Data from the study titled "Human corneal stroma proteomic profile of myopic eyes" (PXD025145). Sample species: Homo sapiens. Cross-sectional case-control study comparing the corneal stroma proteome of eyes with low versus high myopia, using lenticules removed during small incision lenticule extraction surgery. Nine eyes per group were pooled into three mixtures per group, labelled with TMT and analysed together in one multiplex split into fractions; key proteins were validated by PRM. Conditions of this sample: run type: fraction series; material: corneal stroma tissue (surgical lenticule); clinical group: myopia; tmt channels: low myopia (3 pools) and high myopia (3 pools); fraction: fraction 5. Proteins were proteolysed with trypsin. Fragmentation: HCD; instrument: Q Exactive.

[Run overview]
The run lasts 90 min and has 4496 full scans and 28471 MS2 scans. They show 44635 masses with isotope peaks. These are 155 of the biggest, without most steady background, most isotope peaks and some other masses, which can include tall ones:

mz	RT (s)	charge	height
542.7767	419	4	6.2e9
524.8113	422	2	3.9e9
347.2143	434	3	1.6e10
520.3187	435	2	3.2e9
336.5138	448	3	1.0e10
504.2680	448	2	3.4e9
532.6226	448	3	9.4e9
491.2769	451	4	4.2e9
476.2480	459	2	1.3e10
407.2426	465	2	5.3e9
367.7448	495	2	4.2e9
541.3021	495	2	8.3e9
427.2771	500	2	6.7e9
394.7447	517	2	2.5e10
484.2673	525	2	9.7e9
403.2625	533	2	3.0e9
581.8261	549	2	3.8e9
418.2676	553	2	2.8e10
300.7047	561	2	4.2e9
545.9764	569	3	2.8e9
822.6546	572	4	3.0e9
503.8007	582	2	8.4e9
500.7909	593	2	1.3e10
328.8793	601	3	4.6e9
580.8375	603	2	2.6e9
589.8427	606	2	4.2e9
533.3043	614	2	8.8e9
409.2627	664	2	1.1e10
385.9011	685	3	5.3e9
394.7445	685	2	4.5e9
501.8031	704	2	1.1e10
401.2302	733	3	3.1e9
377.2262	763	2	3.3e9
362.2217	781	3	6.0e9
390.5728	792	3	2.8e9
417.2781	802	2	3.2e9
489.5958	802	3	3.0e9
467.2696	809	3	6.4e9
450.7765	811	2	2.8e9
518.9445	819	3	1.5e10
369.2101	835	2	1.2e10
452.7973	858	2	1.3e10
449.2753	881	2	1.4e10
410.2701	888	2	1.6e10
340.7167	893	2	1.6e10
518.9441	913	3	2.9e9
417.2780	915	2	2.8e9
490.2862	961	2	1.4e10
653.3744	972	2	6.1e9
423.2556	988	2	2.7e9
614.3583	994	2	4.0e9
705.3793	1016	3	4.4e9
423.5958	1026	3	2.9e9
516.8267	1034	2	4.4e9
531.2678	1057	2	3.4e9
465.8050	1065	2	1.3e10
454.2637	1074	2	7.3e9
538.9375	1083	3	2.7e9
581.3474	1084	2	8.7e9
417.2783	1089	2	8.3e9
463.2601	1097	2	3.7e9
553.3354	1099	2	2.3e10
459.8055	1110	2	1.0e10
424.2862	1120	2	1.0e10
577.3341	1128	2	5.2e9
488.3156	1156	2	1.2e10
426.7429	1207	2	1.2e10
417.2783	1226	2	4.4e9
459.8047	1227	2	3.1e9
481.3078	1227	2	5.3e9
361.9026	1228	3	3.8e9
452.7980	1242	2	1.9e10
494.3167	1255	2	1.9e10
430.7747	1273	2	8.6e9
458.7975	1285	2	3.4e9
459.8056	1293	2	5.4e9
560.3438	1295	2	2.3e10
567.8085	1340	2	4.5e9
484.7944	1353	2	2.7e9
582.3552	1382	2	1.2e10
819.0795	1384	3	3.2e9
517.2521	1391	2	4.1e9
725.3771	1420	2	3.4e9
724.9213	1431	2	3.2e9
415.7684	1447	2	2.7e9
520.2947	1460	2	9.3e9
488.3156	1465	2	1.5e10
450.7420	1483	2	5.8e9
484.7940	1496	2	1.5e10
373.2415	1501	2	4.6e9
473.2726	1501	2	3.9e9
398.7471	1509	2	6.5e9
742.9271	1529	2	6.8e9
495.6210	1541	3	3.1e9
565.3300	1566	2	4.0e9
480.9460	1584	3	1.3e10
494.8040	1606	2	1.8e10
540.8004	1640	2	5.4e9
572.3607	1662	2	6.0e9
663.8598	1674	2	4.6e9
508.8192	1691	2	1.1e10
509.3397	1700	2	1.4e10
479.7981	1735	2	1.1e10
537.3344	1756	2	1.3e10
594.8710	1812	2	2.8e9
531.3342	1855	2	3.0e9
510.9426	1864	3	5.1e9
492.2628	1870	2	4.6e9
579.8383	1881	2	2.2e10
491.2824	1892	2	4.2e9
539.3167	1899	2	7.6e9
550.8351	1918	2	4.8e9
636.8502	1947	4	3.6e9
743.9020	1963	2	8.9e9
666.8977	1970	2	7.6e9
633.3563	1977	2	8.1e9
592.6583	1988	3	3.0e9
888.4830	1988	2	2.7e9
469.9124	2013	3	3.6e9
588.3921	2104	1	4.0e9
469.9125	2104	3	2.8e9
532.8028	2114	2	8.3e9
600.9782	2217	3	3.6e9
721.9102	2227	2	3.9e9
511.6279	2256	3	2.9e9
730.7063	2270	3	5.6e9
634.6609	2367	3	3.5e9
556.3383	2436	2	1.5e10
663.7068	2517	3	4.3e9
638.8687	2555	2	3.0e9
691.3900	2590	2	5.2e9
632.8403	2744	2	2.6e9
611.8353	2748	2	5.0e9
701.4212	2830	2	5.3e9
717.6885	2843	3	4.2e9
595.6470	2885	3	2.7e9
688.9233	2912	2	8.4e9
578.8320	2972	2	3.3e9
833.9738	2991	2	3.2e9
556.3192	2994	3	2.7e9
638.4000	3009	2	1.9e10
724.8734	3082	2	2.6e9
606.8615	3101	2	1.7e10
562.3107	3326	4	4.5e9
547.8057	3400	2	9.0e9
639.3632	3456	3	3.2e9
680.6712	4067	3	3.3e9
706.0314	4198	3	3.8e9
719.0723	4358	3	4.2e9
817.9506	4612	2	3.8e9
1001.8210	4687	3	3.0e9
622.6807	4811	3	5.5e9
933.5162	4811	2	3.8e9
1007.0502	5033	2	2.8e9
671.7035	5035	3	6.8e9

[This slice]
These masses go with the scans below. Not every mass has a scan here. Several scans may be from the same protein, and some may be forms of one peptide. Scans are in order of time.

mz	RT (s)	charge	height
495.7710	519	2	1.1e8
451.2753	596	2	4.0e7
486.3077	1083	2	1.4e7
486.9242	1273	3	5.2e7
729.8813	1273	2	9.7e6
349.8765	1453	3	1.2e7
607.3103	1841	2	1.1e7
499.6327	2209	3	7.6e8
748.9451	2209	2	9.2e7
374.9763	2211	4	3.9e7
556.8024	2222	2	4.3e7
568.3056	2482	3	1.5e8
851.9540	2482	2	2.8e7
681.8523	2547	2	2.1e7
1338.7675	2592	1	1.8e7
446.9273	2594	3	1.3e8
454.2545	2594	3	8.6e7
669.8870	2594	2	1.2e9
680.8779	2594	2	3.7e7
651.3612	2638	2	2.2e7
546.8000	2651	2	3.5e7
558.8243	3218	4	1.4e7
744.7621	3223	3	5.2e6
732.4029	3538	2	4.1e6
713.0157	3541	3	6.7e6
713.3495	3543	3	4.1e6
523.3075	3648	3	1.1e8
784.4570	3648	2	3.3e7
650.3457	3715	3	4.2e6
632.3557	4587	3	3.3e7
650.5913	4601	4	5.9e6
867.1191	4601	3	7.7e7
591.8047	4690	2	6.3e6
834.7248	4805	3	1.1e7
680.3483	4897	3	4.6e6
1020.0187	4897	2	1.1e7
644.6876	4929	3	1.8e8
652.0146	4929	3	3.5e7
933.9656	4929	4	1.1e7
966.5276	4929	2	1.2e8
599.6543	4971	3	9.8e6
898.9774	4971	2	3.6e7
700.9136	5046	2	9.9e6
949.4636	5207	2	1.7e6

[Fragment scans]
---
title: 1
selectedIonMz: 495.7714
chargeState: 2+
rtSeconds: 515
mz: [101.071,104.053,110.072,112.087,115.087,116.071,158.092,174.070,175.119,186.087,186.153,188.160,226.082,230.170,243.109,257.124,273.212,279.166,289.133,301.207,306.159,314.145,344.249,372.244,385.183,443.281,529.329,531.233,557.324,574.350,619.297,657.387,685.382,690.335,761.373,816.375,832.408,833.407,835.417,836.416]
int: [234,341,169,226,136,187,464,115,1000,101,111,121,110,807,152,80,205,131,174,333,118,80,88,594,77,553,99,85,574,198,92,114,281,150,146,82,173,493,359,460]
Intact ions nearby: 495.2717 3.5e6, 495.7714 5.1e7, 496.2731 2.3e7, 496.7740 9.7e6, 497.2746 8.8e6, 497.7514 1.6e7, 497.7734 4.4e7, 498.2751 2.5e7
Potential peptides:
1) (+229.16)-AAANQMR - 99%
From: Complement C4-A (C4A, P0C0L4) (or a close relative)
What each peak is: {"y1": 175.119, "tag ion": 230.170, "b2": 372.244, "b4": 557.324, "b3": 443.281, "y1-NH3": 158.092, "imm M": 104.053, "b1": 301.207, "b5": 685.382, "imm Q": 101.071, "imm R-NH3": 112.087, "a1": 273.212, "y2-NH3": 289.133, "int NQ": 243.109, "y6": 690.335, "y2": 306.159, "a5": 657.387, "int AN": 186.087, "a4": 529.329, "y5": 619.297, "a2": 344.249, "y4-NH3": 531.233, "int ANQ": 314.145, "int AAN": 257.124, "int AANQ": 385.183}

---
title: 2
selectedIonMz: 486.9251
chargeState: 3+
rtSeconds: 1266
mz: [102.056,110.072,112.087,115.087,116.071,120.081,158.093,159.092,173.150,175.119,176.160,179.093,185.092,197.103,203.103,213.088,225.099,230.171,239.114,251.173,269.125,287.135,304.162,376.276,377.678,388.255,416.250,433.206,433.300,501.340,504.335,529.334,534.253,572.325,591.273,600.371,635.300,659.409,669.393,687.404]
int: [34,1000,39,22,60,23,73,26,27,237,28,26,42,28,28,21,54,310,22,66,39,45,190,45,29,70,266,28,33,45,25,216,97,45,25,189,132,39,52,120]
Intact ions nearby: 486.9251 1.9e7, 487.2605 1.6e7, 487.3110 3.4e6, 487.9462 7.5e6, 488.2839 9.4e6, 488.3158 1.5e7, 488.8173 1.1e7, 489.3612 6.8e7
Potential peptides:
1) (+229.16)-WIASHTTEER - 90%
From: Complement C4-A (C4A, P0C0L4) (or a close relative)
What each peak is: {"imm H": 110.072, "tag ion": 230.171, "b1": 416.250, "y1": 175.119, "b2": 529.334, "y2": 304.162, "b3": 600.371, "y5": 635.300, "b4": 687.404, "y4": 534.253, "y1-NH3": 158.093, "a1": 388.255, "int SH": 225.099, "b4-H2O": 669.393, "y2-NH3": 287.135, "a2": 501.340, "int TT-H2O": 185.092, "imm R-NH3": 112.087, "a4": 659.409, "imm E": 102.056, "y6-H2O++": 377.678, "y3": 433.206, "int SH-CO": 197.103, "int TT": 203.103, "imm W": 159.092, "int HT": 239.114}

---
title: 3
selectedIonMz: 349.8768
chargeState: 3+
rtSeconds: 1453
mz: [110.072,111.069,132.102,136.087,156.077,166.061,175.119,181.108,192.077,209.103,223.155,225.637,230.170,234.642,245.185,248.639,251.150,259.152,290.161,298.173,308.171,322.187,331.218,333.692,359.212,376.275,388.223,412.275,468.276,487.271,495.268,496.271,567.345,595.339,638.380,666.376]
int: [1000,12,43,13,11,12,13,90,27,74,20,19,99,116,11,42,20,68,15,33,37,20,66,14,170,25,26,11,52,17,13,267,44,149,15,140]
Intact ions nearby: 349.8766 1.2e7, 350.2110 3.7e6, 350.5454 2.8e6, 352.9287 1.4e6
Potential peptides:
1) (+229.16)-EHVAHLL - 98%
From: Alpha-1-acid glycoprotein 2 (ORM2, P19652)
What each peak is: {"imm H": 110.072, "b2": 496.271, "b1": 359.212, "b3": 595.339, "b4": 666.376, "tag ion": 230.170, "int AH-CO": 181.108, "int AH": 209.103, "a1": 331.218, "a2": 468.276, "a3": 567.345, "y1": 132.102, "b2++": 248.639, "int HVA": 308.171, "b3++": 298.173, "int AHL": 322.187, "int HL": 251.150, "int HL-CO": 223.155, "a4": 638.380, "b4++": 333.692, "y2": 245.185}

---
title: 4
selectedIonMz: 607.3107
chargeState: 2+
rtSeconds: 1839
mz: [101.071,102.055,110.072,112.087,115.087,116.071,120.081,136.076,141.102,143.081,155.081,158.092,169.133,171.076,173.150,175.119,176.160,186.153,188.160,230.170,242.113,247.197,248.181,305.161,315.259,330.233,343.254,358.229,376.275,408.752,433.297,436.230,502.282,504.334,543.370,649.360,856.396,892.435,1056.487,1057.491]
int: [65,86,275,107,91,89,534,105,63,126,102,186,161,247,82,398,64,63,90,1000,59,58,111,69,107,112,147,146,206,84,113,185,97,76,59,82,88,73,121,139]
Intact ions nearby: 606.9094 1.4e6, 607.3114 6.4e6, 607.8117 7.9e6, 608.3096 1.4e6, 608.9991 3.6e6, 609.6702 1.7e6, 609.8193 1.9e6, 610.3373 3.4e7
Potential peptides:
1) (+229.16)-QGSFQ(+0.98)GGFR - 99%
From: Complement C4-A (C4A, P0C0L4) (or a close relative)
What each peak is: {"tag ion": 230.170, "imm F": 120.081, "y1": 175.119, "y1-NH3": 158.092, "y4": 436.230, "b1": 358.229, "a1": 330.233, "imm R-NH3": 112.087, "b3": 502.282, "y8": 856.396, "b7": 892.435, "y2-NH3": 305.161, "imm Q": 101.071}

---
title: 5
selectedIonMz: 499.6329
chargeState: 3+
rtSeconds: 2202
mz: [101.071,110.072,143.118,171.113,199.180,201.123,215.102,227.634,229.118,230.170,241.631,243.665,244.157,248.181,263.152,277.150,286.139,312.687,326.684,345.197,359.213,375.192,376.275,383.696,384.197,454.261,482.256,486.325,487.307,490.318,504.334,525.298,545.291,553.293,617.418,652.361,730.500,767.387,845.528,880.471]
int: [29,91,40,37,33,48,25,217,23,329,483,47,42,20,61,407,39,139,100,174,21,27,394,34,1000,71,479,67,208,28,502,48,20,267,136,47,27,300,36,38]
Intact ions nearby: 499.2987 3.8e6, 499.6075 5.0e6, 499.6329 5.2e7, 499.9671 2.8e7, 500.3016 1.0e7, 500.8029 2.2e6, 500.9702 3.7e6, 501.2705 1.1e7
Potential peptides:
1) (+229.16)-DHAVDLIQK(+229.16) - 99%
From: Complement C4-A (C4A, P0C0L4) (or a close relative)
What each peak is: {"b5++": 384.197, "y2": 504.334, "b2++": 241.631, "b2": 482.256, "b3++": 277.150, "y1": 376.275, "tag ion": 230.170, "b5": 767.387, "b3": 553.293, "y2-NH3": 487.307, "b1": 345.197, "y3": 617.418, "b4++": 326.684, "imm H": 110.072, "a2": 454.261, "y2-H2O": 486.325, "int DL-CO": 201.123, "a3": 525.298, "b4": 652.361, "y2-NH3++": 244.157, "int AV-CO": 143.118, "int AVD": 286.139, "b6": 880.471, "int AV": 171.113, "y5": 845.528, "imm Q": 101.071, "y4": 730.500, "b5-H2O++": 375.192, "int VD": 215.102, "int DL": 229.118}

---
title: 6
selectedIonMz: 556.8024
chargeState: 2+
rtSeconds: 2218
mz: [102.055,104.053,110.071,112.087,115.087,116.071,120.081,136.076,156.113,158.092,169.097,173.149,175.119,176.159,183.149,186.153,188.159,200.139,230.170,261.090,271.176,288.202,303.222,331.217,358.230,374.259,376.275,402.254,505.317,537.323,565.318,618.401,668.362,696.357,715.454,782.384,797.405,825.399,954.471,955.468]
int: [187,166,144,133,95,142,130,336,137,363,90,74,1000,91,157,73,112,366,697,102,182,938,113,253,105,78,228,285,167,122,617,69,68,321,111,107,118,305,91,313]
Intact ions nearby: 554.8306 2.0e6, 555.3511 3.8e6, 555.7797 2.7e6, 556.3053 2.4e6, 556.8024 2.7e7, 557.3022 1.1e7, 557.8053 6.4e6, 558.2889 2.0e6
Potential peptides:
1) (+229.16)-TAYMELR - 99%
From: Immunoglobulin heavy variable 1-18 (IGHV1-18, A0A0C4DH31)
What each peak is: {"y1": 175.119, "y2": 288.202, "tag ion": 230.170, "b3": 565.318, "y1-NH3": 158.092, "imm Y": 136.076, "b4": 696.357, "b5": 825.399, "b2": 402.254, "b1": 331.217, "imm E": 102.055, "y2-NH3": 271.176, "imm M": 104.053, "imm R-NH3": 112.087, "a3": 537.323, "a5": 797.405, "a1": 303.222, "y6": 782.384, "int ME": 261.090, "a2": 374.259, "a4": 668.362}

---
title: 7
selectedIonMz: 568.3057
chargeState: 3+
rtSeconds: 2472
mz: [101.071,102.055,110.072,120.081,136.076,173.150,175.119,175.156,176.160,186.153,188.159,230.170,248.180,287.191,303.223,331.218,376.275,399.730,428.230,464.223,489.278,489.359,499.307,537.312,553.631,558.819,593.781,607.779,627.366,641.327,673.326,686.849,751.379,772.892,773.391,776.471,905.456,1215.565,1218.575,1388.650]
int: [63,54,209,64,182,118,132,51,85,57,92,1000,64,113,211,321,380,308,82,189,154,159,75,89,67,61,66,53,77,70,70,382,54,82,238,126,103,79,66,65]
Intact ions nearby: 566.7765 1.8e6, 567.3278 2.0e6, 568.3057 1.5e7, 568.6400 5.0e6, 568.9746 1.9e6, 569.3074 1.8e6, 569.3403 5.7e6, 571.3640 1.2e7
Potential peptides:
1) (+229.16)-TPAQYDASELK(+229.16), carrying a sodium ion in place of a proton (+21.982 Da) at an undetermined site - 90%
From: Annexin A2 (ANXA2, P07355) (or a close relative)
What each peak is: {"tag ion": 230.170, "y10++": 686.849, "y1": 376.275, "b1": 331.218, "a1": 303.223, "imm Y": 136.076, "y2": 489.359, "y5": 776.471, "b4": 627.366, "b3": 499.307, "imm Q": 101.071, "imm E": 102.055}

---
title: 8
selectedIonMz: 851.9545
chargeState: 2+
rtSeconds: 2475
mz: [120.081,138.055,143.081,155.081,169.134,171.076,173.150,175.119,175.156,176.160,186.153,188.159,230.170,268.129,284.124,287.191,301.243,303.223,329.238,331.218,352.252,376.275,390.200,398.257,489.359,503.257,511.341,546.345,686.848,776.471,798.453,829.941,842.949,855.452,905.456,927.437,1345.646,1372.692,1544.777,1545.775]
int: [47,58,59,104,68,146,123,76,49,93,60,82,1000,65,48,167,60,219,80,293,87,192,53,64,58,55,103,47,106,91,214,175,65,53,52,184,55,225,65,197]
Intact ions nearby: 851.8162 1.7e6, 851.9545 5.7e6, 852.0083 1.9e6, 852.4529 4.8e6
Potential peptides:
1) (+229.16)-TPAQYDASELK(+229.16) + a sodium ion in place of a proton (+21.982 Da) (site open) - 40%
From: Annexin A2 (ANXA2, P07355) (or a close relative), if the peptide is right
What each peak is: {"tag ion": 230.170, "b1": 331.218, "y10": 1372.692, "a1": 303.223, "y1": 376.275, "b6": 927.437, "y10++": 686.848, "y5": 776.471, "prec-H2O++": 842.949, "y2": 489.359}

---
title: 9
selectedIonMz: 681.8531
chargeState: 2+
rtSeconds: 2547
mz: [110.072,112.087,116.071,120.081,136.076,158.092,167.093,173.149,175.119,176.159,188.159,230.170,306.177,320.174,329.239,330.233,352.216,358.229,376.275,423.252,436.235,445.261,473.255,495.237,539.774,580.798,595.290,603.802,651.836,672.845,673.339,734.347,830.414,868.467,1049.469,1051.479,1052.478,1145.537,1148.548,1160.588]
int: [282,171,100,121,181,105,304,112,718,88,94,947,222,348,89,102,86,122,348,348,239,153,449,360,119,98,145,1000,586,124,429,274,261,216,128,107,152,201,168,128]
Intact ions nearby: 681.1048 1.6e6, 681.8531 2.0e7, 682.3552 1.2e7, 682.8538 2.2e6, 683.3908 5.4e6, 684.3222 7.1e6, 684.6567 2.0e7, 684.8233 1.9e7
Potential peptides:
1) (+229.16)-QDIAFAYQR plus a sodium ion in place of a proton (+21.982 Da), site not determined - 35%
From: Annexin A2 (ANXA2, P07355), if the peptide is right
What each peak is: {"tag ion": 230.170, "y1": 175.119, "prec-NH3++": 673.339, "b2": 495.237, "y7": 868.467, "imm Y": 136.076, "imm R-NH3": 112.087, "prec-H2O++": 672.845, "b1": 358.229, "imm F": 120.081, "y1-NH3": 158.092, "a1": 330.233}

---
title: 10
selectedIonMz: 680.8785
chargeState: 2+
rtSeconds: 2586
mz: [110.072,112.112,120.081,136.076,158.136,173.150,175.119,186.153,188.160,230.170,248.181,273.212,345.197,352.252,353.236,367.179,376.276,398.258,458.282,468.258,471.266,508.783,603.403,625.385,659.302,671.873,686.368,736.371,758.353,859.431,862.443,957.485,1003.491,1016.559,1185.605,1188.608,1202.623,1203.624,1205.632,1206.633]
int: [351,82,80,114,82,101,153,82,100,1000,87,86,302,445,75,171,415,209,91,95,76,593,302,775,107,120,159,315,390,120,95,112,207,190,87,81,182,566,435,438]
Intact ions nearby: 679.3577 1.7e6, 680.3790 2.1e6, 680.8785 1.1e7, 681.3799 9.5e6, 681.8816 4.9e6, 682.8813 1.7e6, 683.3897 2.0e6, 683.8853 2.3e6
Potential peptides:
1) (+229.16)-DLYDAGVK(+229.16) with a sodium ion in place of a proton (+21.982 Da); the site is not settled - 90%
From: Annexin A2 (ANXA2, P07355) (or a close relative)
What each peak is: {"tag ion": 230.170, "y7++": 508.783, "y1": 376.276, "b4": 758.353, "y4": 603.403, "b1": 345.197, "y7": 1016.559, "prec-H2O++": 671.873, "imm Y": 136.076, "b2": 458.282}

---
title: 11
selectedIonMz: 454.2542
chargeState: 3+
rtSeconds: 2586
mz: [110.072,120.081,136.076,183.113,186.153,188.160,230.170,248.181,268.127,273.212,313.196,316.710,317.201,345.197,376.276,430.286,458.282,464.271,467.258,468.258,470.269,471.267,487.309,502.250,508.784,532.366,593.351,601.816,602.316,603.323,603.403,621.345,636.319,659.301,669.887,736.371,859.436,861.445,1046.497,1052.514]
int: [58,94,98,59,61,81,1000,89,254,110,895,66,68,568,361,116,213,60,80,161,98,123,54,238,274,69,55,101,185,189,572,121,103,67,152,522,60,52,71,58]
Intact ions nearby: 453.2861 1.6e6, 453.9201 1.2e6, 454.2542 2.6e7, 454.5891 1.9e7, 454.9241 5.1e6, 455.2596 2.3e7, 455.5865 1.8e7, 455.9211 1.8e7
Same neutral mass as scan 10, in a different charge state and at about the same time. The peaks in common include that scan's b1, b2, y1, y4 and y7++.
Potential peptides:
1) (+229.16)-DLYDAGVK(+229.16) and a sodium ion in place of a proton (+21.982 Da), position not fixed by the fragments - 90%
From: Annexin A2 (ANXA2, P07355) (or a close relative)
What each peak is: {"tag ion": 230.170, "y4": 603.403, "b1": 345.197, "y1": 376.276, "y7++": 508.784, "b2": 458.282, "b3": 621.345, "a2": 430.286, "imm Y": 136.076, "y3": 532.366, "a1": 317.201, "a3": 593.351}

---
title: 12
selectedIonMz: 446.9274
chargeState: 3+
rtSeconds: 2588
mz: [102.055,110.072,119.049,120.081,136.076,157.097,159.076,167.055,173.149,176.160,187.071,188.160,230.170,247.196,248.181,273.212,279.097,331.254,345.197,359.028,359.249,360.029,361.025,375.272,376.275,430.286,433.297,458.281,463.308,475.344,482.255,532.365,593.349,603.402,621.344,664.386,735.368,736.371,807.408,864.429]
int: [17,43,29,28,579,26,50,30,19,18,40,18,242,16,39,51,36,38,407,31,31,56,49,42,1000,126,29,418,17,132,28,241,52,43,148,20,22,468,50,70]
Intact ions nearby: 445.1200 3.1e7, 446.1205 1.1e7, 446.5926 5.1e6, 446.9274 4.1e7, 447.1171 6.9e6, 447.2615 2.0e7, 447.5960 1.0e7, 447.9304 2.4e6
Relative to scan 11, the neutral mass is about 21.98 Da lighter. The peaks in common include scan 11's b1, b2, b3, y1, y3 and y4.
Potential peptides:
1) (+229.16)-DLYDAGVK(+229.16) - 99%
From: Annexin A2 (ANXA2, P07355) (or a close relative)
What each peak is: {"y1": 376.275, "imm Y": 136.076, "b4": 736.371, "b2": 458.281, "b1": 345.197, "tag ion": 230.170, "y3": 532.365, "b3": 621.344, "y2": 475.344, "a2": 430.286, "b6": 864.429, "a3": 593.349, "int DA-CO": 159.076, "b5": 807.408, "y4": 603.402, "int DA": 187.071, "int YD": 279.097, "y1-NH3": 359.249, "int GV": 157.097}

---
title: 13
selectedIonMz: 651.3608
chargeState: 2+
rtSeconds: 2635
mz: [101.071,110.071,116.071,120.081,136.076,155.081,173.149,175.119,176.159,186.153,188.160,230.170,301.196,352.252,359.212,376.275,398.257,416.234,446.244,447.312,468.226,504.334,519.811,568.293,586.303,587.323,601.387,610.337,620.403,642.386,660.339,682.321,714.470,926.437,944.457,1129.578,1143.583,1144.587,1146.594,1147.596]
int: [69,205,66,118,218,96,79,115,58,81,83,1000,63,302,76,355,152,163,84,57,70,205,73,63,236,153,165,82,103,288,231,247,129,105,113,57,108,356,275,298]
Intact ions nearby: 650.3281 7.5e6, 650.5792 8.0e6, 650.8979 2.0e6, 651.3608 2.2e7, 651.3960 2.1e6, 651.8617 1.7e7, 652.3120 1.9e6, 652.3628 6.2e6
Potential peptides: unassigned

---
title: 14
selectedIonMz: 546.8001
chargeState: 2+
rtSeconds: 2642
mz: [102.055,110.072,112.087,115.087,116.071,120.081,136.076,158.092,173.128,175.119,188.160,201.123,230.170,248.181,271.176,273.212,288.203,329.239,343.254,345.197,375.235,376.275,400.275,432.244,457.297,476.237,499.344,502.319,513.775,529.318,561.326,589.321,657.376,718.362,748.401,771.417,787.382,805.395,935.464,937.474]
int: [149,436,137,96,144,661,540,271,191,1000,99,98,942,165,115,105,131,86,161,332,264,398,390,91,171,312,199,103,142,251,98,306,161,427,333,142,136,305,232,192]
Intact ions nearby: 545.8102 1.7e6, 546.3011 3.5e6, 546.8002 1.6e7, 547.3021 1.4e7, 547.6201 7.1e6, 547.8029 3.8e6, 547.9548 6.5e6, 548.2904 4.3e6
Potential peptides:
1) (+229.16)-DMLESIR - 99%
From: Annexin A2 (ANXA2, P07355) (or a close relative)
What each peak is: {"y1": 175.119, "tag ion": 230.170, "b4": 718.362, "y6": 748.401, "b1": 345.197, "b2": 476.237, "b3": 589.321, "b5": 805.395, "y1-NH3": 158.092, "y3": 375.235, "imm E": 102.055, "imm R-NH3": 112.087, "b5-H2O": 787.382, "y2": 288.203, "y2-NH3": 271.176, "a3": 561.326}

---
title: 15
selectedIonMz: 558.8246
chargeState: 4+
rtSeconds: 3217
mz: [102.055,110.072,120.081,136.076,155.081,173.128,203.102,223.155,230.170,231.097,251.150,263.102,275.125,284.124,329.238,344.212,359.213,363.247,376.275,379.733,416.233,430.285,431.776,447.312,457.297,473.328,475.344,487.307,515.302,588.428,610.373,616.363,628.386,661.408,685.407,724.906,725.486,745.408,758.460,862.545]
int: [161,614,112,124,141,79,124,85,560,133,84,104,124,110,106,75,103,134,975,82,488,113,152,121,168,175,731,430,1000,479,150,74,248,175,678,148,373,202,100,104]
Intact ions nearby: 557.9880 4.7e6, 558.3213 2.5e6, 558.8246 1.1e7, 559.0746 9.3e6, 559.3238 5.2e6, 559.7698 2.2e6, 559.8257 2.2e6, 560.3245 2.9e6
Potential peptides:
1) (+229.16)-EGVIGVTEEQVHHIVK(+229.16) - 99%
From: SUN domain-containing protein 2 (SUN2, Q9UH99)
What each peak is: {"b3": 515.302, "y1": 376.275, "y2": 475.344, "b5": 685.407, "imm H": 110.072, "tag ion": 230.170, "b2": 416.233, "y3": 588.428, "a3": 487.307, "y4": 725.486, "b4": 628.386, "imm E": 102.055, "y5++": 431.776, "b4-H2O": 610.373, "y10++": 724.906, "y4++": 363.247, "int TE": 231.097, "int HH": 275.125, "int TE-CO": 203.102, "y5": 862.545, "b1": 359.213, "int HI-CO": 223.155, "int HI": 251.150}
Probably mixed in: (+229.16)-VTWEPAPGEVK(+229.16)/3 at m/z 557.66, with b2 430.285, b3 616.363, y4 661.408, b4 745.408, y5 758.460

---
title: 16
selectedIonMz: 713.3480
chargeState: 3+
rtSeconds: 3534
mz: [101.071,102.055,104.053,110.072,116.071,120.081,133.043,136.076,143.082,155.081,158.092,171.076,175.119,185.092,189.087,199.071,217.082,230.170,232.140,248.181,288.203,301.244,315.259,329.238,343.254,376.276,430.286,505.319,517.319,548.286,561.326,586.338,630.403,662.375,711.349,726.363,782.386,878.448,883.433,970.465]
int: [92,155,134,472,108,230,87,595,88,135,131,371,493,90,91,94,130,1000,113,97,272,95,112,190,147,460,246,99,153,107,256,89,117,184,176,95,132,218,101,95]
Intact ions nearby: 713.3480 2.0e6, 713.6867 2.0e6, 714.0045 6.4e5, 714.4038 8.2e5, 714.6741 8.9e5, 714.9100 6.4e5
Potential peptides:
1) (+229.16)-VTMTTDTSTSTAYMELR isolated at M+1 - 99%
From: Immunoglobulin heavy variable 1-18 (IGHV1-18, A0A0C4DH31)
What each peak is: {"tag ion": 230.170, "imm Y": 136.076, "y1": 175.119, "int TS-H2O": 171.076, "y2": 288.203, "b3": 561.326, "b2": 430.286, "b6": 878.448, "b1": 329.238, "b4": 662.375, "y5": 711.349, "imm E": 102.055, "imm M": 104.053, "y6": 782.386, "y1-NH3": 158.092, "int TD": 217.082, "y4": 548.286, "y7": 883.433, "y8": 970.465, "a1": 301.244, "int TD-H2O": 199.071, "int TS": 189.087}

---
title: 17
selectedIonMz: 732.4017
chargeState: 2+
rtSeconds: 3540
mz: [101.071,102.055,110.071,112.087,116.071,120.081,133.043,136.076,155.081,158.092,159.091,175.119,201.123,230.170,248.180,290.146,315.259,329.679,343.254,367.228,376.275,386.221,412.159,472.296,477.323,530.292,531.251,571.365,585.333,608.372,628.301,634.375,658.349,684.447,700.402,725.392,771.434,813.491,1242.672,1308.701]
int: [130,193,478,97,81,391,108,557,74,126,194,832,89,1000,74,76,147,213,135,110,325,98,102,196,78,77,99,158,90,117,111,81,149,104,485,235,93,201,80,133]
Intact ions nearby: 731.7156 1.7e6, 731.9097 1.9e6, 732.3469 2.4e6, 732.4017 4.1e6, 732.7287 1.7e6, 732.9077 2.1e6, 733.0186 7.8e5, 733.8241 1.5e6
Potential peptides:
1) (+229.16)-IEVIEIM(+15.99)TDR - 95%
From: Heterogeneous nuclear ribonucleoprotein A1 (HNRNPA1, P09651) (or a close relative)
What each peak is: {"tag ion": 230.170, "y1": 175.119, "prec-CH4SO++": 700.402, "b5": 813.491, "b2": 472.296, "imm E": 102.055, "b3": 571.365, "a1": 315.259, "b1": 343.254, "y1-NH3": 158.092, "b4": 684.447, "imm R-NH3": 112.087, "y2": 290.146}

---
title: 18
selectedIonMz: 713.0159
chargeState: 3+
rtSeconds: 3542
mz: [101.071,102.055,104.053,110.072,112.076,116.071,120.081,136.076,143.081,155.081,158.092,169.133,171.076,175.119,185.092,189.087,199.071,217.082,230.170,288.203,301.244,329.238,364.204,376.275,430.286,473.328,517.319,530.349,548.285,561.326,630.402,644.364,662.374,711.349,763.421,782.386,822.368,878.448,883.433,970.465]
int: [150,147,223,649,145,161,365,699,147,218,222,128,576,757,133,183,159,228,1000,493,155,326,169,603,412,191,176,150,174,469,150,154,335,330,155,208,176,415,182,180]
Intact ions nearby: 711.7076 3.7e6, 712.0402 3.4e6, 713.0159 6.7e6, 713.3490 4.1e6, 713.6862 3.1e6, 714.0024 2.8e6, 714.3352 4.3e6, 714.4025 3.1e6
Against scan 6, this peptide measures about 1024.44 Da heavier. Shared peaks include that scan's y1, y2 and y6.
Potential peptides:
1) (+229.16)-VTMTTDTSTSTAYMELR - 99%
From: Immunoglobulin heavy variable 1-18 (IGHV1-18, A0A0C4DH31)
What each peak is: {"tag ion": 230.170, "y1": 175.119, "imm Y": 136.076, "int TS-H2O": 171.076, "y2": 288.203, "b3": 561.326, "b6": 878.448, "b2": 430.286, "b4": 662.374, "y5": 711.349, "b1": 329.238, "int TD": 217.082, "imm M": 104.053, "y1-NH3": 158.092, "y6": 782.386, "int TS": 189.087, "y7": 883.433, "y8": 970.465, "y4": 548.285, "int TD-H2O": 199.071, "b5": 763.421, "a1": 301.244, "b4-H2O": 644.364, "imm E": 102.055}

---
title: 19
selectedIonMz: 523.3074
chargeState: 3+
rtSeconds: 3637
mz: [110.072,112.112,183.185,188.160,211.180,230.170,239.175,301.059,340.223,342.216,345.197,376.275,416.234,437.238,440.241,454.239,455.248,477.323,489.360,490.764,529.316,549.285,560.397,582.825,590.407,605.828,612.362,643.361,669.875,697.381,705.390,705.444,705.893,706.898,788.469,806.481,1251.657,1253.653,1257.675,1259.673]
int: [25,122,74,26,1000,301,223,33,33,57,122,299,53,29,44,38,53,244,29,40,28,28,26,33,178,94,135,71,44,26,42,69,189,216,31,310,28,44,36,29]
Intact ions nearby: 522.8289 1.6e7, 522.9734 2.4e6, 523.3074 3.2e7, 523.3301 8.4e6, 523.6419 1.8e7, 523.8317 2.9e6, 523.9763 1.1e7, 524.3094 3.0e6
Potential peptides:
1) (+229.16)-DALNIETAIK(+229.16) + a sodium ion in place of a proton (+21.982 Da) (site open) - 90%
From: Annexin A2 (ANXA2, P07355) (or a close relative)
What each peak is: {"tag ion": 230.170, "y1": 376.275, "y9++": 612.362, "b1": 345.197, "b4": 643.361, "b2": 416.234, "y2": 489.360, "b3": 529.316, "y3": 560.397}

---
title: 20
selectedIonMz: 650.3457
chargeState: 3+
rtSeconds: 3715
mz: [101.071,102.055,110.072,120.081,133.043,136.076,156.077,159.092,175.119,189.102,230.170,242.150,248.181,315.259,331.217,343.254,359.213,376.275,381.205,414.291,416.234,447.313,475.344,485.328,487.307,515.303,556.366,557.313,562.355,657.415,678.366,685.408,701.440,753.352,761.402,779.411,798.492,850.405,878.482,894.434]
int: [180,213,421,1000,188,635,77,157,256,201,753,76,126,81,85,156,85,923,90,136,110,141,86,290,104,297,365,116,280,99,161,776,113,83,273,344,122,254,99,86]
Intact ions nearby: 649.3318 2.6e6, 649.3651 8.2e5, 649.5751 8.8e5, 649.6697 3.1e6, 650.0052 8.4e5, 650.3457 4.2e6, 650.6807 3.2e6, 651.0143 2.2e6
Potential peptides:
1) (+229.16)-LAAAELQEN(+0.98)GC(+57.02)WK(+229.16) - 90%
From: Glucose 1,6-bisphosphate synthase (PGM2L1, Q6PCE3)
What each peak is: {"y1": 376.275, "b5": 685.408, "tag ion": 230.170, "b4": 556.366, "y4": 779.411, "b3": 485.328, "y2": 562.355, "imm E": 102.055, "imm C(cam)": 133.043, "imm Q": 101.071, "imm W": 159.092, "b1": 343.254, "b2": 414.291, "b6": 798.492, "a5": 657.415, "y5": 894.434, "a1": 315.259}

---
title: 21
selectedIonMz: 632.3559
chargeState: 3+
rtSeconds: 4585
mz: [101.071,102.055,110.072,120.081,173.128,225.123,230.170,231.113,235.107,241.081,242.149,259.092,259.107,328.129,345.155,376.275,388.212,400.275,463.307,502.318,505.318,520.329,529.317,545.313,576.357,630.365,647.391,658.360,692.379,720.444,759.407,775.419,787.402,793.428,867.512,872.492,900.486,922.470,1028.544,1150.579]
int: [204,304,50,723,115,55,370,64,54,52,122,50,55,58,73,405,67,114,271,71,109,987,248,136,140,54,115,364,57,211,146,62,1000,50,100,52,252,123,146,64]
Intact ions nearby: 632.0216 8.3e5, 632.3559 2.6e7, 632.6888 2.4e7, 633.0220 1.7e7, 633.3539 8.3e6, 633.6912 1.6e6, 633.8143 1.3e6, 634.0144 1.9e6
Potential peptides:
1) (+229.16)-GLEEELQFSLGSK(+229.16) - 99%
From: Complement C4-A (C4A, P0C0L4) (or a close relative)
What each peak is: {"b5": 787.402, "y3": 520.329, "imm F": 120.081, "y1": 376.275, "tag ion": 230.170, "b4": 658.360, "imm E": 102.055, "y2": 463.307, "b6": 900.486, "b3": 529.317, "y5": 720.444, "imm Q": 101.071, "a5": 759.407, "b7": 1028.544, "int LQ": 242.149, "b2": 400.275, "y6": 867.512, "y3-H2O": 502.318, "int FS": 235.107, "a4": 630.365, "a6": 872.492, "int EE-H2O": 241.081, "int EE": 259.092}
Probably mixed in: (+229.16)-SLDFTELDVAAEK(+229.16)/3 at m/z 632.68, with y2 505.318, b3 545.313, y3 576.357, y4 647.391, b4 692.379, b5 793.428, b6 922.470, b8 1150.579

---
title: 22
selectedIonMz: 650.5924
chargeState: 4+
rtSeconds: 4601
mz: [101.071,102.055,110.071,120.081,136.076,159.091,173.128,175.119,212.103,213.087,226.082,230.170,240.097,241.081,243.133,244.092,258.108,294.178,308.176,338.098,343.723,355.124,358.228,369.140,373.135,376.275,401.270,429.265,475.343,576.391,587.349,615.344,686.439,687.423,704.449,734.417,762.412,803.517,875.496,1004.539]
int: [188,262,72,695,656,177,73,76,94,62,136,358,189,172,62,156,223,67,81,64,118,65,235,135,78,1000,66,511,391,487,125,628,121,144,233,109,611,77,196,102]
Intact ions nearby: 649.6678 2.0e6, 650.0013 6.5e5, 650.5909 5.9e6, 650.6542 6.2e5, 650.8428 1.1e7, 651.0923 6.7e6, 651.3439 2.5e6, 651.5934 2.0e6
Potential peptides:
1) (+229.16)-QAWFIENEEQEYVQTVK(+229.16) - 99%
From: Annexin A1 (ANXA1, P04083)
What each peak is: {"y1": 376.275, "imm F": 120.081, "imm Y": 136.076, "b3": 615.344, "b4": 762.412, "b2": 429.265, "y3": 576.391, "y2": 475.343, "tag ion": 230.170, "imm E": 102.055, "b1": 358.228, "y4": 704.449, "int EQ": 258.108, "b5": 875.496, "int EQ-H2O": 240.097, "imm Q": 101.071, "imm W": 159.091, "int EN": 244.092, "y4-NH3": 687.423, "int EN-H2O": 226.082, "a3": 587.349, "y4-H2O": 686.439, "y4-H2O++": 343.723, "a4": 734.417, "b6": 1004.539, "int ENE": 373.135, "y5": 803.517, "a2": 401.270, "int ENE-H2O": 355.124, "int IE": 243.133}

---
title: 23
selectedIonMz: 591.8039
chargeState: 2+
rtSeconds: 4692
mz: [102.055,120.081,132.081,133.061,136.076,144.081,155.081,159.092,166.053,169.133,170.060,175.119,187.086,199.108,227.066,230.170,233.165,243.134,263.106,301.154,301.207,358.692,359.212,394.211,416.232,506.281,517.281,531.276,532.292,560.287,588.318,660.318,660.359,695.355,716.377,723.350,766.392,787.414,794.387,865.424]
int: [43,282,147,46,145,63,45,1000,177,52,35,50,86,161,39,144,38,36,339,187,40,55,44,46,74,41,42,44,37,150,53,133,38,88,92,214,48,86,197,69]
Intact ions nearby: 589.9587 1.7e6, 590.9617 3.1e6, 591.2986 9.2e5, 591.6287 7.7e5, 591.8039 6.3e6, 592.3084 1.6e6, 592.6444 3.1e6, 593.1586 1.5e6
Potential peptides:
1) (+229.16)-ADGSYAAWL - 99%
From: Complement C4-A (C4A, P0C0L4) (or a close relative)
What each peak is: {"imm W": 159.092, "b5": 723.350, "b6": 794.387, "b4": 560.287, "imm Y": 136.076, "tag ion": 230.170, "a5": 695.355, "b2": 416.232, "b7": 865.424, "a6": 766.392, "b1": 301.207, "a4": 532.292}

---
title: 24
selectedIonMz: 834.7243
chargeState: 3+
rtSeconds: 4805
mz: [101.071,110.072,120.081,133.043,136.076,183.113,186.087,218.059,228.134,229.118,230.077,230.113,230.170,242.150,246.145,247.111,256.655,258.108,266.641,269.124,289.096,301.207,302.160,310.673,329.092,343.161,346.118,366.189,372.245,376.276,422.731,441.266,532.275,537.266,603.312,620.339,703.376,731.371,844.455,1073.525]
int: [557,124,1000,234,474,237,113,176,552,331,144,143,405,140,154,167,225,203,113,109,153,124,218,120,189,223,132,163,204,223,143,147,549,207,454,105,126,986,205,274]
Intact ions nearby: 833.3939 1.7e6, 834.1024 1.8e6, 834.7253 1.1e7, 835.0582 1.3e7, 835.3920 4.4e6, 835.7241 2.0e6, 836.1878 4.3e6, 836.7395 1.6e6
Potential peptides:
1) (+229.16)-AAC(+57.02)AQLNDFLQEYGTQGC(+57.02)QV - 90%
From: Complement C4-A (C4A, P0C0L4) (or a close relative)
What each peak is: {"imm F": 120.081, "b5": 731.371, "imm Q": 101.071, "y2-H2O": 228.134, "b3": 532.275, "imm Y": 136.076, "b4": 603.312, "tag ion": 230.170, "y2-NH3": 229.118, "b8": 1073.525, "imm C(cam)": 133.043, "int LND": 343.161, "b6": 844.455, "b2": 372.245, "int QE": 258.108, "int GC(+57.02)": 218.059, "y2": 246.145, "int C(+57.02)Q": 289.096, "int ND": 230.077, "int TQ": 230.113, "int QL": 242.150, "int QGC(+57.02)": 346.118, "a5": 703.376, "b1": 301.207, "int QG": 186.087}

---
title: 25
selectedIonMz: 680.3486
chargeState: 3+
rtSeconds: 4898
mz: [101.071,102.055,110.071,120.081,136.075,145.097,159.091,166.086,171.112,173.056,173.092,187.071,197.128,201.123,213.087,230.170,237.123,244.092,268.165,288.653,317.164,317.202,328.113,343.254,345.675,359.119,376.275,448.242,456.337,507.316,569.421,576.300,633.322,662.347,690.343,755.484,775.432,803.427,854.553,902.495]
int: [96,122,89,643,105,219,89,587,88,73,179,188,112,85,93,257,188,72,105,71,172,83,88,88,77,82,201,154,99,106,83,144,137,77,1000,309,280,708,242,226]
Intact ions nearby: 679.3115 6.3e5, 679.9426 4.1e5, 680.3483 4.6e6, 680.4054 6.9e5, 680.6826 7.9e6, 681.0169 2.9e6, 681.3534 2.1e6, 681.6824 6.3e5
Potential peptides:
1) (+229.16)-SMQGGLVGNDETVALTAF - 99%
From: Complement C4-A (C4A, P0C0L4) (or a close relative)
What each peak is: {"b5": 690.343, "b6": 803.427, "imm F": 120.081, "y1": 166.086, "a6": 775.432, "tag ion": 230.170, "b7": 902.495, "int TA-CO": 145.097, "y2": 237.123, "int TA": 173.092, "b2": 448.242, "b3": 576.300, "b4": 633.322, "imm E": 102.055, "imm Q": 101.071, "int GL": 171.112, "int TV": 201.123, "b1": 317.202, "int NDE": 359.119, "a5": 662.347}

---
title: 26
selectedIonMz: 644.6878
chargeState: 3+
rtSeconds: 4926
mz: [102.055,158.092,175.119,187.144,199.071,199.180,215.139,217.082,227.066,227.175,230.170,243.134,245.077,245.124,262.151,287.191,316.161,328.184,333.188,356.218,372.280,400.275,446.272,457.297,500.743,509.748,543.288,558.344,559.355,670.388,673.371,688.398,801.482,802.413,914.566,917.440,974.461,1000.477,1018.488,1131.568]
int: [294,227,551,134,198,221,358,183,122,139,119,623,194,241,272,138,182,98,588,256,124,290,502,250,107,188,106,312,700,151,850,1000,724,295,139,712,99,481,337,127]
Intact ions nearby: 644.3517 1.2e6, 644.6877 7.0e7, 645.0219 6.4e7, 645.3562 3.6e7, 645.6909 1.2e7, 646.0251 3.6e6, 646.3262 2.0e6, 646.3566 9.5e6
Potential peptides:
1) (+229.16)-GLGTDEDTLIEILASR - 99%
From: Annexin A1 (ANXA1, P04083)
What each peak is: {"y6": 688.398, "b5": 673.371, "y7": 801.482, "b7": 917.440, "y5": 559.355, "int IE": 243.134, "y3": 333.188, "y1": 175.119, "y4": 446.272, "b8-H2O": 1000.477, "int TL": 215.139, "b8": 1018.488, "b4": 558.344, "b6": 802.413, "imm E": 102.055, "b2": 400.275, "y2": 262.151, "int LIE": 356.218, "b3": 457.297, "y2-NH3": 245.124, "y1-NH3": 158.092, "int LI-CO": 199.180, "int TD-H2O": 199.071, "int DE": 245.077, "int TD": 217.082, "y3-NH3": 316.161, "y6-H2O": 670.388, "int LI": 227.175, "y8": 914.566, "b1": 287.191, "int TL-CO": 187.144, "b9": 1131.568, "a2": 372.280, "int DE-H2O": 227.066, "tag ion": 230.170}

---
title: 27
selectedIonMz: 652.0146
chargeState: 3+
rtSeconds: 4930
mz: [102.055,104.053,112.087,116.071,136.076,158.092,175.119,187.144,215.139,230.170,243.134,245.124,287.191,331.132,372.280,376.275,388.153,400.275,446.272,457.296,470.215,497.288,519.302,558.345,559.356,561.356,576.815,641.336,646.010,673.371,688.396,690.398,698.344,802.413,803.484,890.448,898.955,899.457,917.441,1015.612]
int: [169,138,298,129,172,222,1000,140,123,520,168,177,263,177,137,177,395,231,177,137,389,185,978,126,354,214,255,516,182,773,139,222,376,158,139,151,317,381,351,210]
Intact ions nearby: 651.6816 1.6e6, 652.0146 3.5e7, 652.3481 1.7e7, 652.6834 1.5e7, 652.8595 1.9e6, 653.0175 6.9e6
Against scan 26, this peptide measures about 21.98 Da heavier. The peaks in common include that scan's b3, b4, b5, b6, y1, y4, y5 and y6.
Potential peptides:
1) (+229.16)-GLGTDEDTLIEILASR plus a sodium ion in place of a proton (+21.982 Da), site not determined - 90%
From: Annexin A1 (ANXA1, P04083)
What each peak is: {"y1": 175.119, "b5": 673.371, "tag ion": 230.170, "y11++": 641.336, "y5": 559.356, "imm R-NH3": 112.087, "b1": 287.191, "y10++": 576.815, "b2": 400.275, "y1-NH3": 158.092, "y9": 1015.612, "prec-H2O+++": 646.010, "y4": 446.272, "y2-NH3": 245.124, "imm E": 102.055, "int IE": 243.134, "b6": 802.413, "int TL-CO": 187.144, "y6": 688.396, "a2": 372.280, "b3": 457.296, "b4": 558.345, "int TL": 215.139}

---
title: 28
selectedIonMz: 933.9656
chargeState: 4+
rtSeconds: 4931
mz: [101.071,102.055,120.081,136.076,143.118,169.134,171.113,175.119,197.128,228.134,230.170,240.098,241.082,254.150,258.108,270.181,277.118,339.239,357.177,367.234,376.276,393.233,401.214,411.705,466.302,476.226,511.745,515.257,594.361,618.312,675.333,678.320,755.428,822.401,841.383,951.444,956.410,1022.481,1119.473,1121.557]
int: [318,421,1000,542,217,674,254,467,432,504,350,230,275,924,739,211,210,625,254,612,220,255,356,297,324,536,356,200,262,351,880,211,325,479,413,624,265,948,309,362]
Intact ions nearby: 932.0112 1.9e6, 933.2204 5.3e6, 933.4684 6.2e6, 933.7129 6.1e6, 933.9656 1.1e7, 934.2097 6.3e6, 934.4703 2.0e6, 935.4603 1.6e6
Potential peptides:
1) (+229.16)-EC(+57.02)VGFEAVQEVPVGLVQPASATLYDYYNPER isolated at M+3 - 90%
From: Complement C4-A (C4A, P0C0L4) (or a close relative)
What each peak is: {"imm F": 120.081, "b7": 1022.481, "int PVG": 254.150, "b4": 675.333, "int QE": 258.108, "int VP-CO": 169.134, "b6": 951.444, "int PVGL": 367.234, "imm Y": 136.076, "int VQ": 228.134, "b5": 822.401, "y1": 175.119, "int VP": 197.128, "imm E": 102.055, "y6": 841.383, "b8": 1121.557, "y3": 401.214, "b3": 618.312, "tag ion": 230.170, "int PVGLV": 466.302, "imm Q": 101.071, "y8": 1119.473, "y7": 956.410, "int PVGLVQ": 594.361, "int AV": 171.113, "int VQE": 357.177, "int QE-H2O": 240.098, "int AV-CO": 143.118, "int VGL": 270.181, "y5": 678.320, "int FE": 277.118, "y4": 515.257}

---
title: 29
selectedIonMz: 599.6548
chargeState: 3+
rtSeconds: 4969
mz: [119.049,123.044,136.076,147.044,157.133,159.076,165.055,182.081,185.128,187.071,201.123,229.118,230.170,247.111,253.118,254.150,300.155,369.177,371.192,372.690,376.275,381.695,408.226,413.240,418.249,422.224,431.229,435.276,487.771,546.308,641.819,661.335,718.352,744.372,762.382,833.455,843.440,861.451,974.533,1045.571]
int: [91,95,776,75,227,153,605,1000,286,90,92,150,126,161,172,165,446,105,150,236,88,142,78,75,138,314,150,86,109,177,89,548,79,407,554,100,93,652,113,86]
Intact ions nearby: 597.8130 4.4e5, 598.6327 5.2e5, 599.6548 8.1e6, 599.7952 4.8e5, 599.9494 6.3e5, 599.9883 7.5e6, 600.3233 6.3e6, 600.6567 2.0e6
Potential peptides:
1) (+229.16)-STQDTVIALDALSAY - 99%
From: Complement C4-A (C4A, P0C0L4) (or a close relative)
What each peak is: {"y1": 182.081, "imm Y": 136.076, "b6": 861.451, "b5": 762.382, "b4": 661.335, "int ALD": 300.155, "b5-H2O": 744.372, "int IA": 185.128, "int IA-CO": 157.133, "b3": 546.308, "y2": 253.118, "int SA": 159.076, "int LD": 229.118, "int ALDA": 371.192, "b2": 418.249, "tag ion": 230.170, "b7": 974.533, "a6": 833.455, "b6-H2O": 843.440, "int TV": 201.123, "int DA": 187.071, "b8": 1045.571, "int IALD": 413.240}

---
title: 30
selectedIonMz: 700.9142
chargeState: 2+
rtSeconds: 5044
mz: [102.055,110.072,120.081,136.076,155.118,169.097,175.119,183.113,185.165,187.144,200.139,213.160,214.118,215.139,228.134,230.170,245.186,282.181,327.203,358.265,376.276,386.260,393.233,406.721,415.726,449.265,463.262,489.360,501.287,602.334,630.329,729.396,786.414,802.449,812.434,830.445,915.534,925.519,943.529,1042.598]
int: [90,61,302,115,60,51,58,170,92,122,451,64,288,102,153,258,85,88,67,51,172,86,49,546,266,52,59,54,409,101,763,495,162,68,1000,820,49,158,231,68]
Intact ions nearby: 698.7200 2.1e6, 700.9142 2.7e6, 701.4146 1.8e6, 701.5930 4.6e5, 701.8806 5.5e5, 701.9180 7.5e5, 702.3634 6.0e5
Potential peptides:
1) (+229.16)-GVDEVTIVNIL - 99%
From: Annexin A2 (ANXA2, P07355)
What each peak is: {"b6-H2O": 812.434, "b6": 830.445, "b4": 630.329, "b5": 729.396, "int NI-CO": 200.139, "b3": 501.287, "int VN": 214.118, "tag ion": 230.170, "b7": 943.529, "b7-H2O": 925.519, "int NI": 228.134, "int TI-CO": 187.144, "int TI": 215.139, "a4": 602.334, "int IV-CO": 185.165, "imm E": 102.055, "b2": 386.260, "y2": 245.186, "a6": 802.449, "b8": 1042.598, "int IVN": 327.203, "int IV": 213.160, "a2": 358.265, "a7": 915.534}

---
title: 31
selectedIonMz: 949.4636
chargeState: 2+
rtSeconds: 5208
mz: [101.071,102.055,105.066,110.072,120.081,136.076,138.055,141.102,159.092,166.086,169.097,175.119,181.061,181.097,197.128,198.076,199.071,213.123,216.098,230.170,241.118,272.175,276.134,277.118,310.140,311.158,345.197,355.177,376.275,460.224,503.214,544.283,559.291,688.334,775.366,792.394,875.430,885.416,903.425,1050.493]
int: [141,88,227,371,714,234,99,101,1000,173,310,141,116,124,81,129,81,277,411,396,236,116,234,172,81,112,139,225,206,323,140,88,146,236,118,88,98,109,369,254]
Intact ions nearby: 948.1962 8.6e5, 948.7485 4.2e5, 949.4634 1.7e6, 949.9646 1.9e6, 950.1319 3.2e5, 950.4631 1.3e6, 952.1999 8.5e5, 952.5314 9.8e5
Potential peptides:
1) (+229.16)-DDVESQFPAWISQF - 99%
From: SUN domain-containing protein 2 (SUN2, Q9UH99)
What each peak is: {"imm W": 159.092, "imm F": 120.081, "int SQ": 216.098, "tag ion": 230.170, "b6": 903.425, "b2": 460.224, "int PA": 169.097, "b7": 1050.493, "b4": 688.334, "y2-H2O": 276.134, "int PAW": 355.177, "y1": 166.086, "y2-NH3": 277.118, "b3": 559.291, "imm Q": 101.071, "b1": 345.197, "b5": 775.366, "b6-H2O": 885.416, "int PA-CO": 141.102, "a6": 875.430, "imm E": 102.055}

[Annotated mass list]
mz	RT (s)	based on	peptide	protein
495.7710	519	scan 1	(+229.16)-AAANQMR	C4A (or a close relative)
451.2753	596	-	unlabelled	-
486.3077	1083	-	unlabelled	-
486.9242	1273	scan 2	(+229.16)-WIASHTTEER	C4A (or a close relative)
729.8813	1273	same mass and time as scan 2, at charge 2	(+229.16)-WIASHTTEER	C4A (or a close relative)
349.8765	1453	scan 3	(+229.16)-EHVAHLL	ORM2
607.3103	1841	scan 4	(+229.16)-QGSFQ(+0.98)GGFR	C4A (or a close relative)
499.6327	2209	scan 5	(+229.16)-DHAVDLIQK(+229.16)	C4A (or a close relative)
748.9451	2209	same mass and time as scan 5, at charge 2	(+229.16)-DHAVDLIQK(+229.16)	C4A (or a close relative)
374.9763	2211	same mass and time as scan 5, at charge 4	(+229.16)-DHAVDLIQK(+229.16)	C4A (or a close relative)
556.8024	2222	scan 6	(+229.16)-TAYMELR	IGHV1-18
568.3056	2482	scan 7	(+229.16)-TPAQYDASELK(+229.16) with a sodium ion in place of a proton (+21.982 Da); the site is not settled	ANXA2 (or a close relative)
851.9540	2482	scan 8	(+229.16)-TPAQYDASELK(+229.16) with a sodium ion in place of a proton (+21.982 Da) (unlocalised) (only a guess)	ANXA2 (or a close relative), if the peptide is right
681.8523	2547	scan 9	(+229.16)-QDIAFAYQR with a sodium ion in place of a proton (+21.982 Da); the site is not settled (only a guess)	ANXA2, if the peptide is right
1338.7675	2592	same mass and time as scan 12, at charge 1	(+229.16)-DLYDAGVK(+229.16)	ANXA2 (or a close relative)
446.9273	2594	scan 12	(+229.16)-DLYDAGVK(+229.16)	ANXA2 (or a close relative)
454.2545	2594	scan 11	(+229.16)-DLYDAGVK(+229.16) plus a sodium ion in place of a proton (+21.982 Da), site not determined	ANXA2 (or a close relative)
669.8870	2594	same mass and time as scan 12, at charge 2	(+229.16)-DLYDAGVK(+229.16)	ANXA2 (or a close relative)
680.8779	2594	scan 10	(+229.16)-DLYDAGVK(+229.16) plus a sodium ion in place of a proton (+21.982 Da), site not determined	ANXA2 (or a close relative)
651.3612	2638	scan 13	unlabelled	-
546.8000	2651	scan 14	(+229.16)-DMLESIR	ANXA2 (or a close relative)
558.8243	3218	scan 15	(+229.16)-EGVIGVTEEQVHHIVK(+229.16)	SUN2
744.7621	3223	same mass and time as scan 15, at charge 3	(+229.16)-EGVIGVTEEQVHHIVK(+229.16)	SUN2
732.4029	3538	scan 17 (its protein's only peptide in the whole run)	(+229.16)-IEVIEIM(+15.99)TDR	HNRNPA1 (or a close relative) (rests on one peptide)
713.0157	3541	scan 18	(+229.16)-VTMTTDTSTSTAYMELR	IGHV1-18
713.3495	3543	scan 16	(+229.16)-VTMTTDTSTSTAYMELR isolated at M+1	IGHV1-18
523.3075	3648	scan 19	(+229.16)-DALNIETAIK(+229.16), carrying a sodium ion in place of a proton (+21.982 Da) at an undetermined site	ANXA2 (or a close relative)
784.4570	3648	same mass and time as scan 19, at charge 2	(+229.16)-DALNIETAIK(+229.16), carrying a sodium ion in place of a proton (+21.982 Da) at an undetermined site	ANXA2 (or a close relative)
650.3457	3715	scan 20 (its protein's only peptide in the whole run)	(+229.16)-LAAAELQEN(+0.98)GC(+57.02)WK(+229.16)	PGM2L1 (rests on one peptide)
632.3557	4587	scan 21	(+229.16)-GLEEELQFSLGSK(+229.16)	C4A (or a close relative)
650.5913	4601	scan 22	(+229.16)-QAWFIENEEQEYVQTVK(+229.16)	ANXA1
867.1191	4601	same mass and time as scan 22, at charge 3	(+229.16)-QAWFIENEEQEYVQTVK(+229.16)	ANXA1
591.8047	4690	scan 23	(+229.16)-ADGSYAAWL	C4A (or a close relative)
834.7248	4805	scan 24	(+229.16)-AAC(+57.02)AQLNDFLQEYGTQGC(+57.02)QV	C4A (or a close relative)
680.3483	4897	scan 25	(+229.16)-SMQGGLVGNDETVALTAF	C4A (or a close relative)
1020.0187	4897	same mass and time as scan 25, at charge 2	(+229.16)-SMQGGLVGNDETVALTAF	C4A (or a close relative)
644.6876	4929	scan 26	(+229.16)-GLGTDEDTLIEILASR	ANXA1
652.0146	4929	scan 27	(+229.16)-GLGTDEDTLIEILASR with a sodium ion in place of a proton (+21.982 Da) (unlocalised)	ANXA1
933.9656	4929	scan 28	(+229.16)-EC(+57.02)VGFEAVQEVPVGLVQPASATLYDYYNPER isolated at M+3	C4A (or a close relative)
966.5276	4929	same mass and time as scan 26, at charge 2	(+229.16)-GLGTDEDTLIEILASR	ANXA1
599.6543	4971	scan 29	(+229.16)-STQDTVIALDALSAY	C4A (or a close relative)
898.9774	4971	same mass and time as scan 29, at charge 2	(+229.16)-STQDTVIALDALSAY	C4A (or a close relative)
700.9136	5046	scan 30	(+229.16)-GVDEVTIVNIL	ANXA2
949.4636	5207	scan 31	(+229.16)-DDVESQFPAWISQF	SUN2

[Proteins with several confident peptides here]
- Scans 1, 2, 4, 5, 21, 23, 24, 25, 28 and 29: 10 peptides of Complement C4-A (C4A, P0C0L4). These scans cover residues 1043-1051, 1062-1070, 1127-1144, 1292-1325, 1353-1365, 1534-1564, 1659-1665 and 1725-1744 of its 1744 residues. Each could also come from a close relative.
- Scans 6, 16 and 18: 2 peptides of Immunoglobulin heavy variable 1-18 (IGHV1-18, A0A0C4DH31). These scans cover residues 87-103 of its 117 residues.
- Scans 7, 10, 11, 12, 14, 19 and 30: 5 peptides of Annexin A2 (ANXA2, P07355). These scans cover residues 38-47, 50-60, 105-115, 197-204 and 239-245 of its 339 residues. 4 of the peptides could also come from a close relative. Scans 8 and 9 may belong here too.
- Scans 15 and 31: 2 peptides of SUN domain-containing protein 2 (SUN2, Q9UH99). These scans cover residues 451-464 and 518-533 of its 717 residues.
- Scans 22, 26 and 27: 2 peptides of Annexin A1 (ANXA1, P04083). These scans cover residues 10-26 and 129-144 of its 346 residues.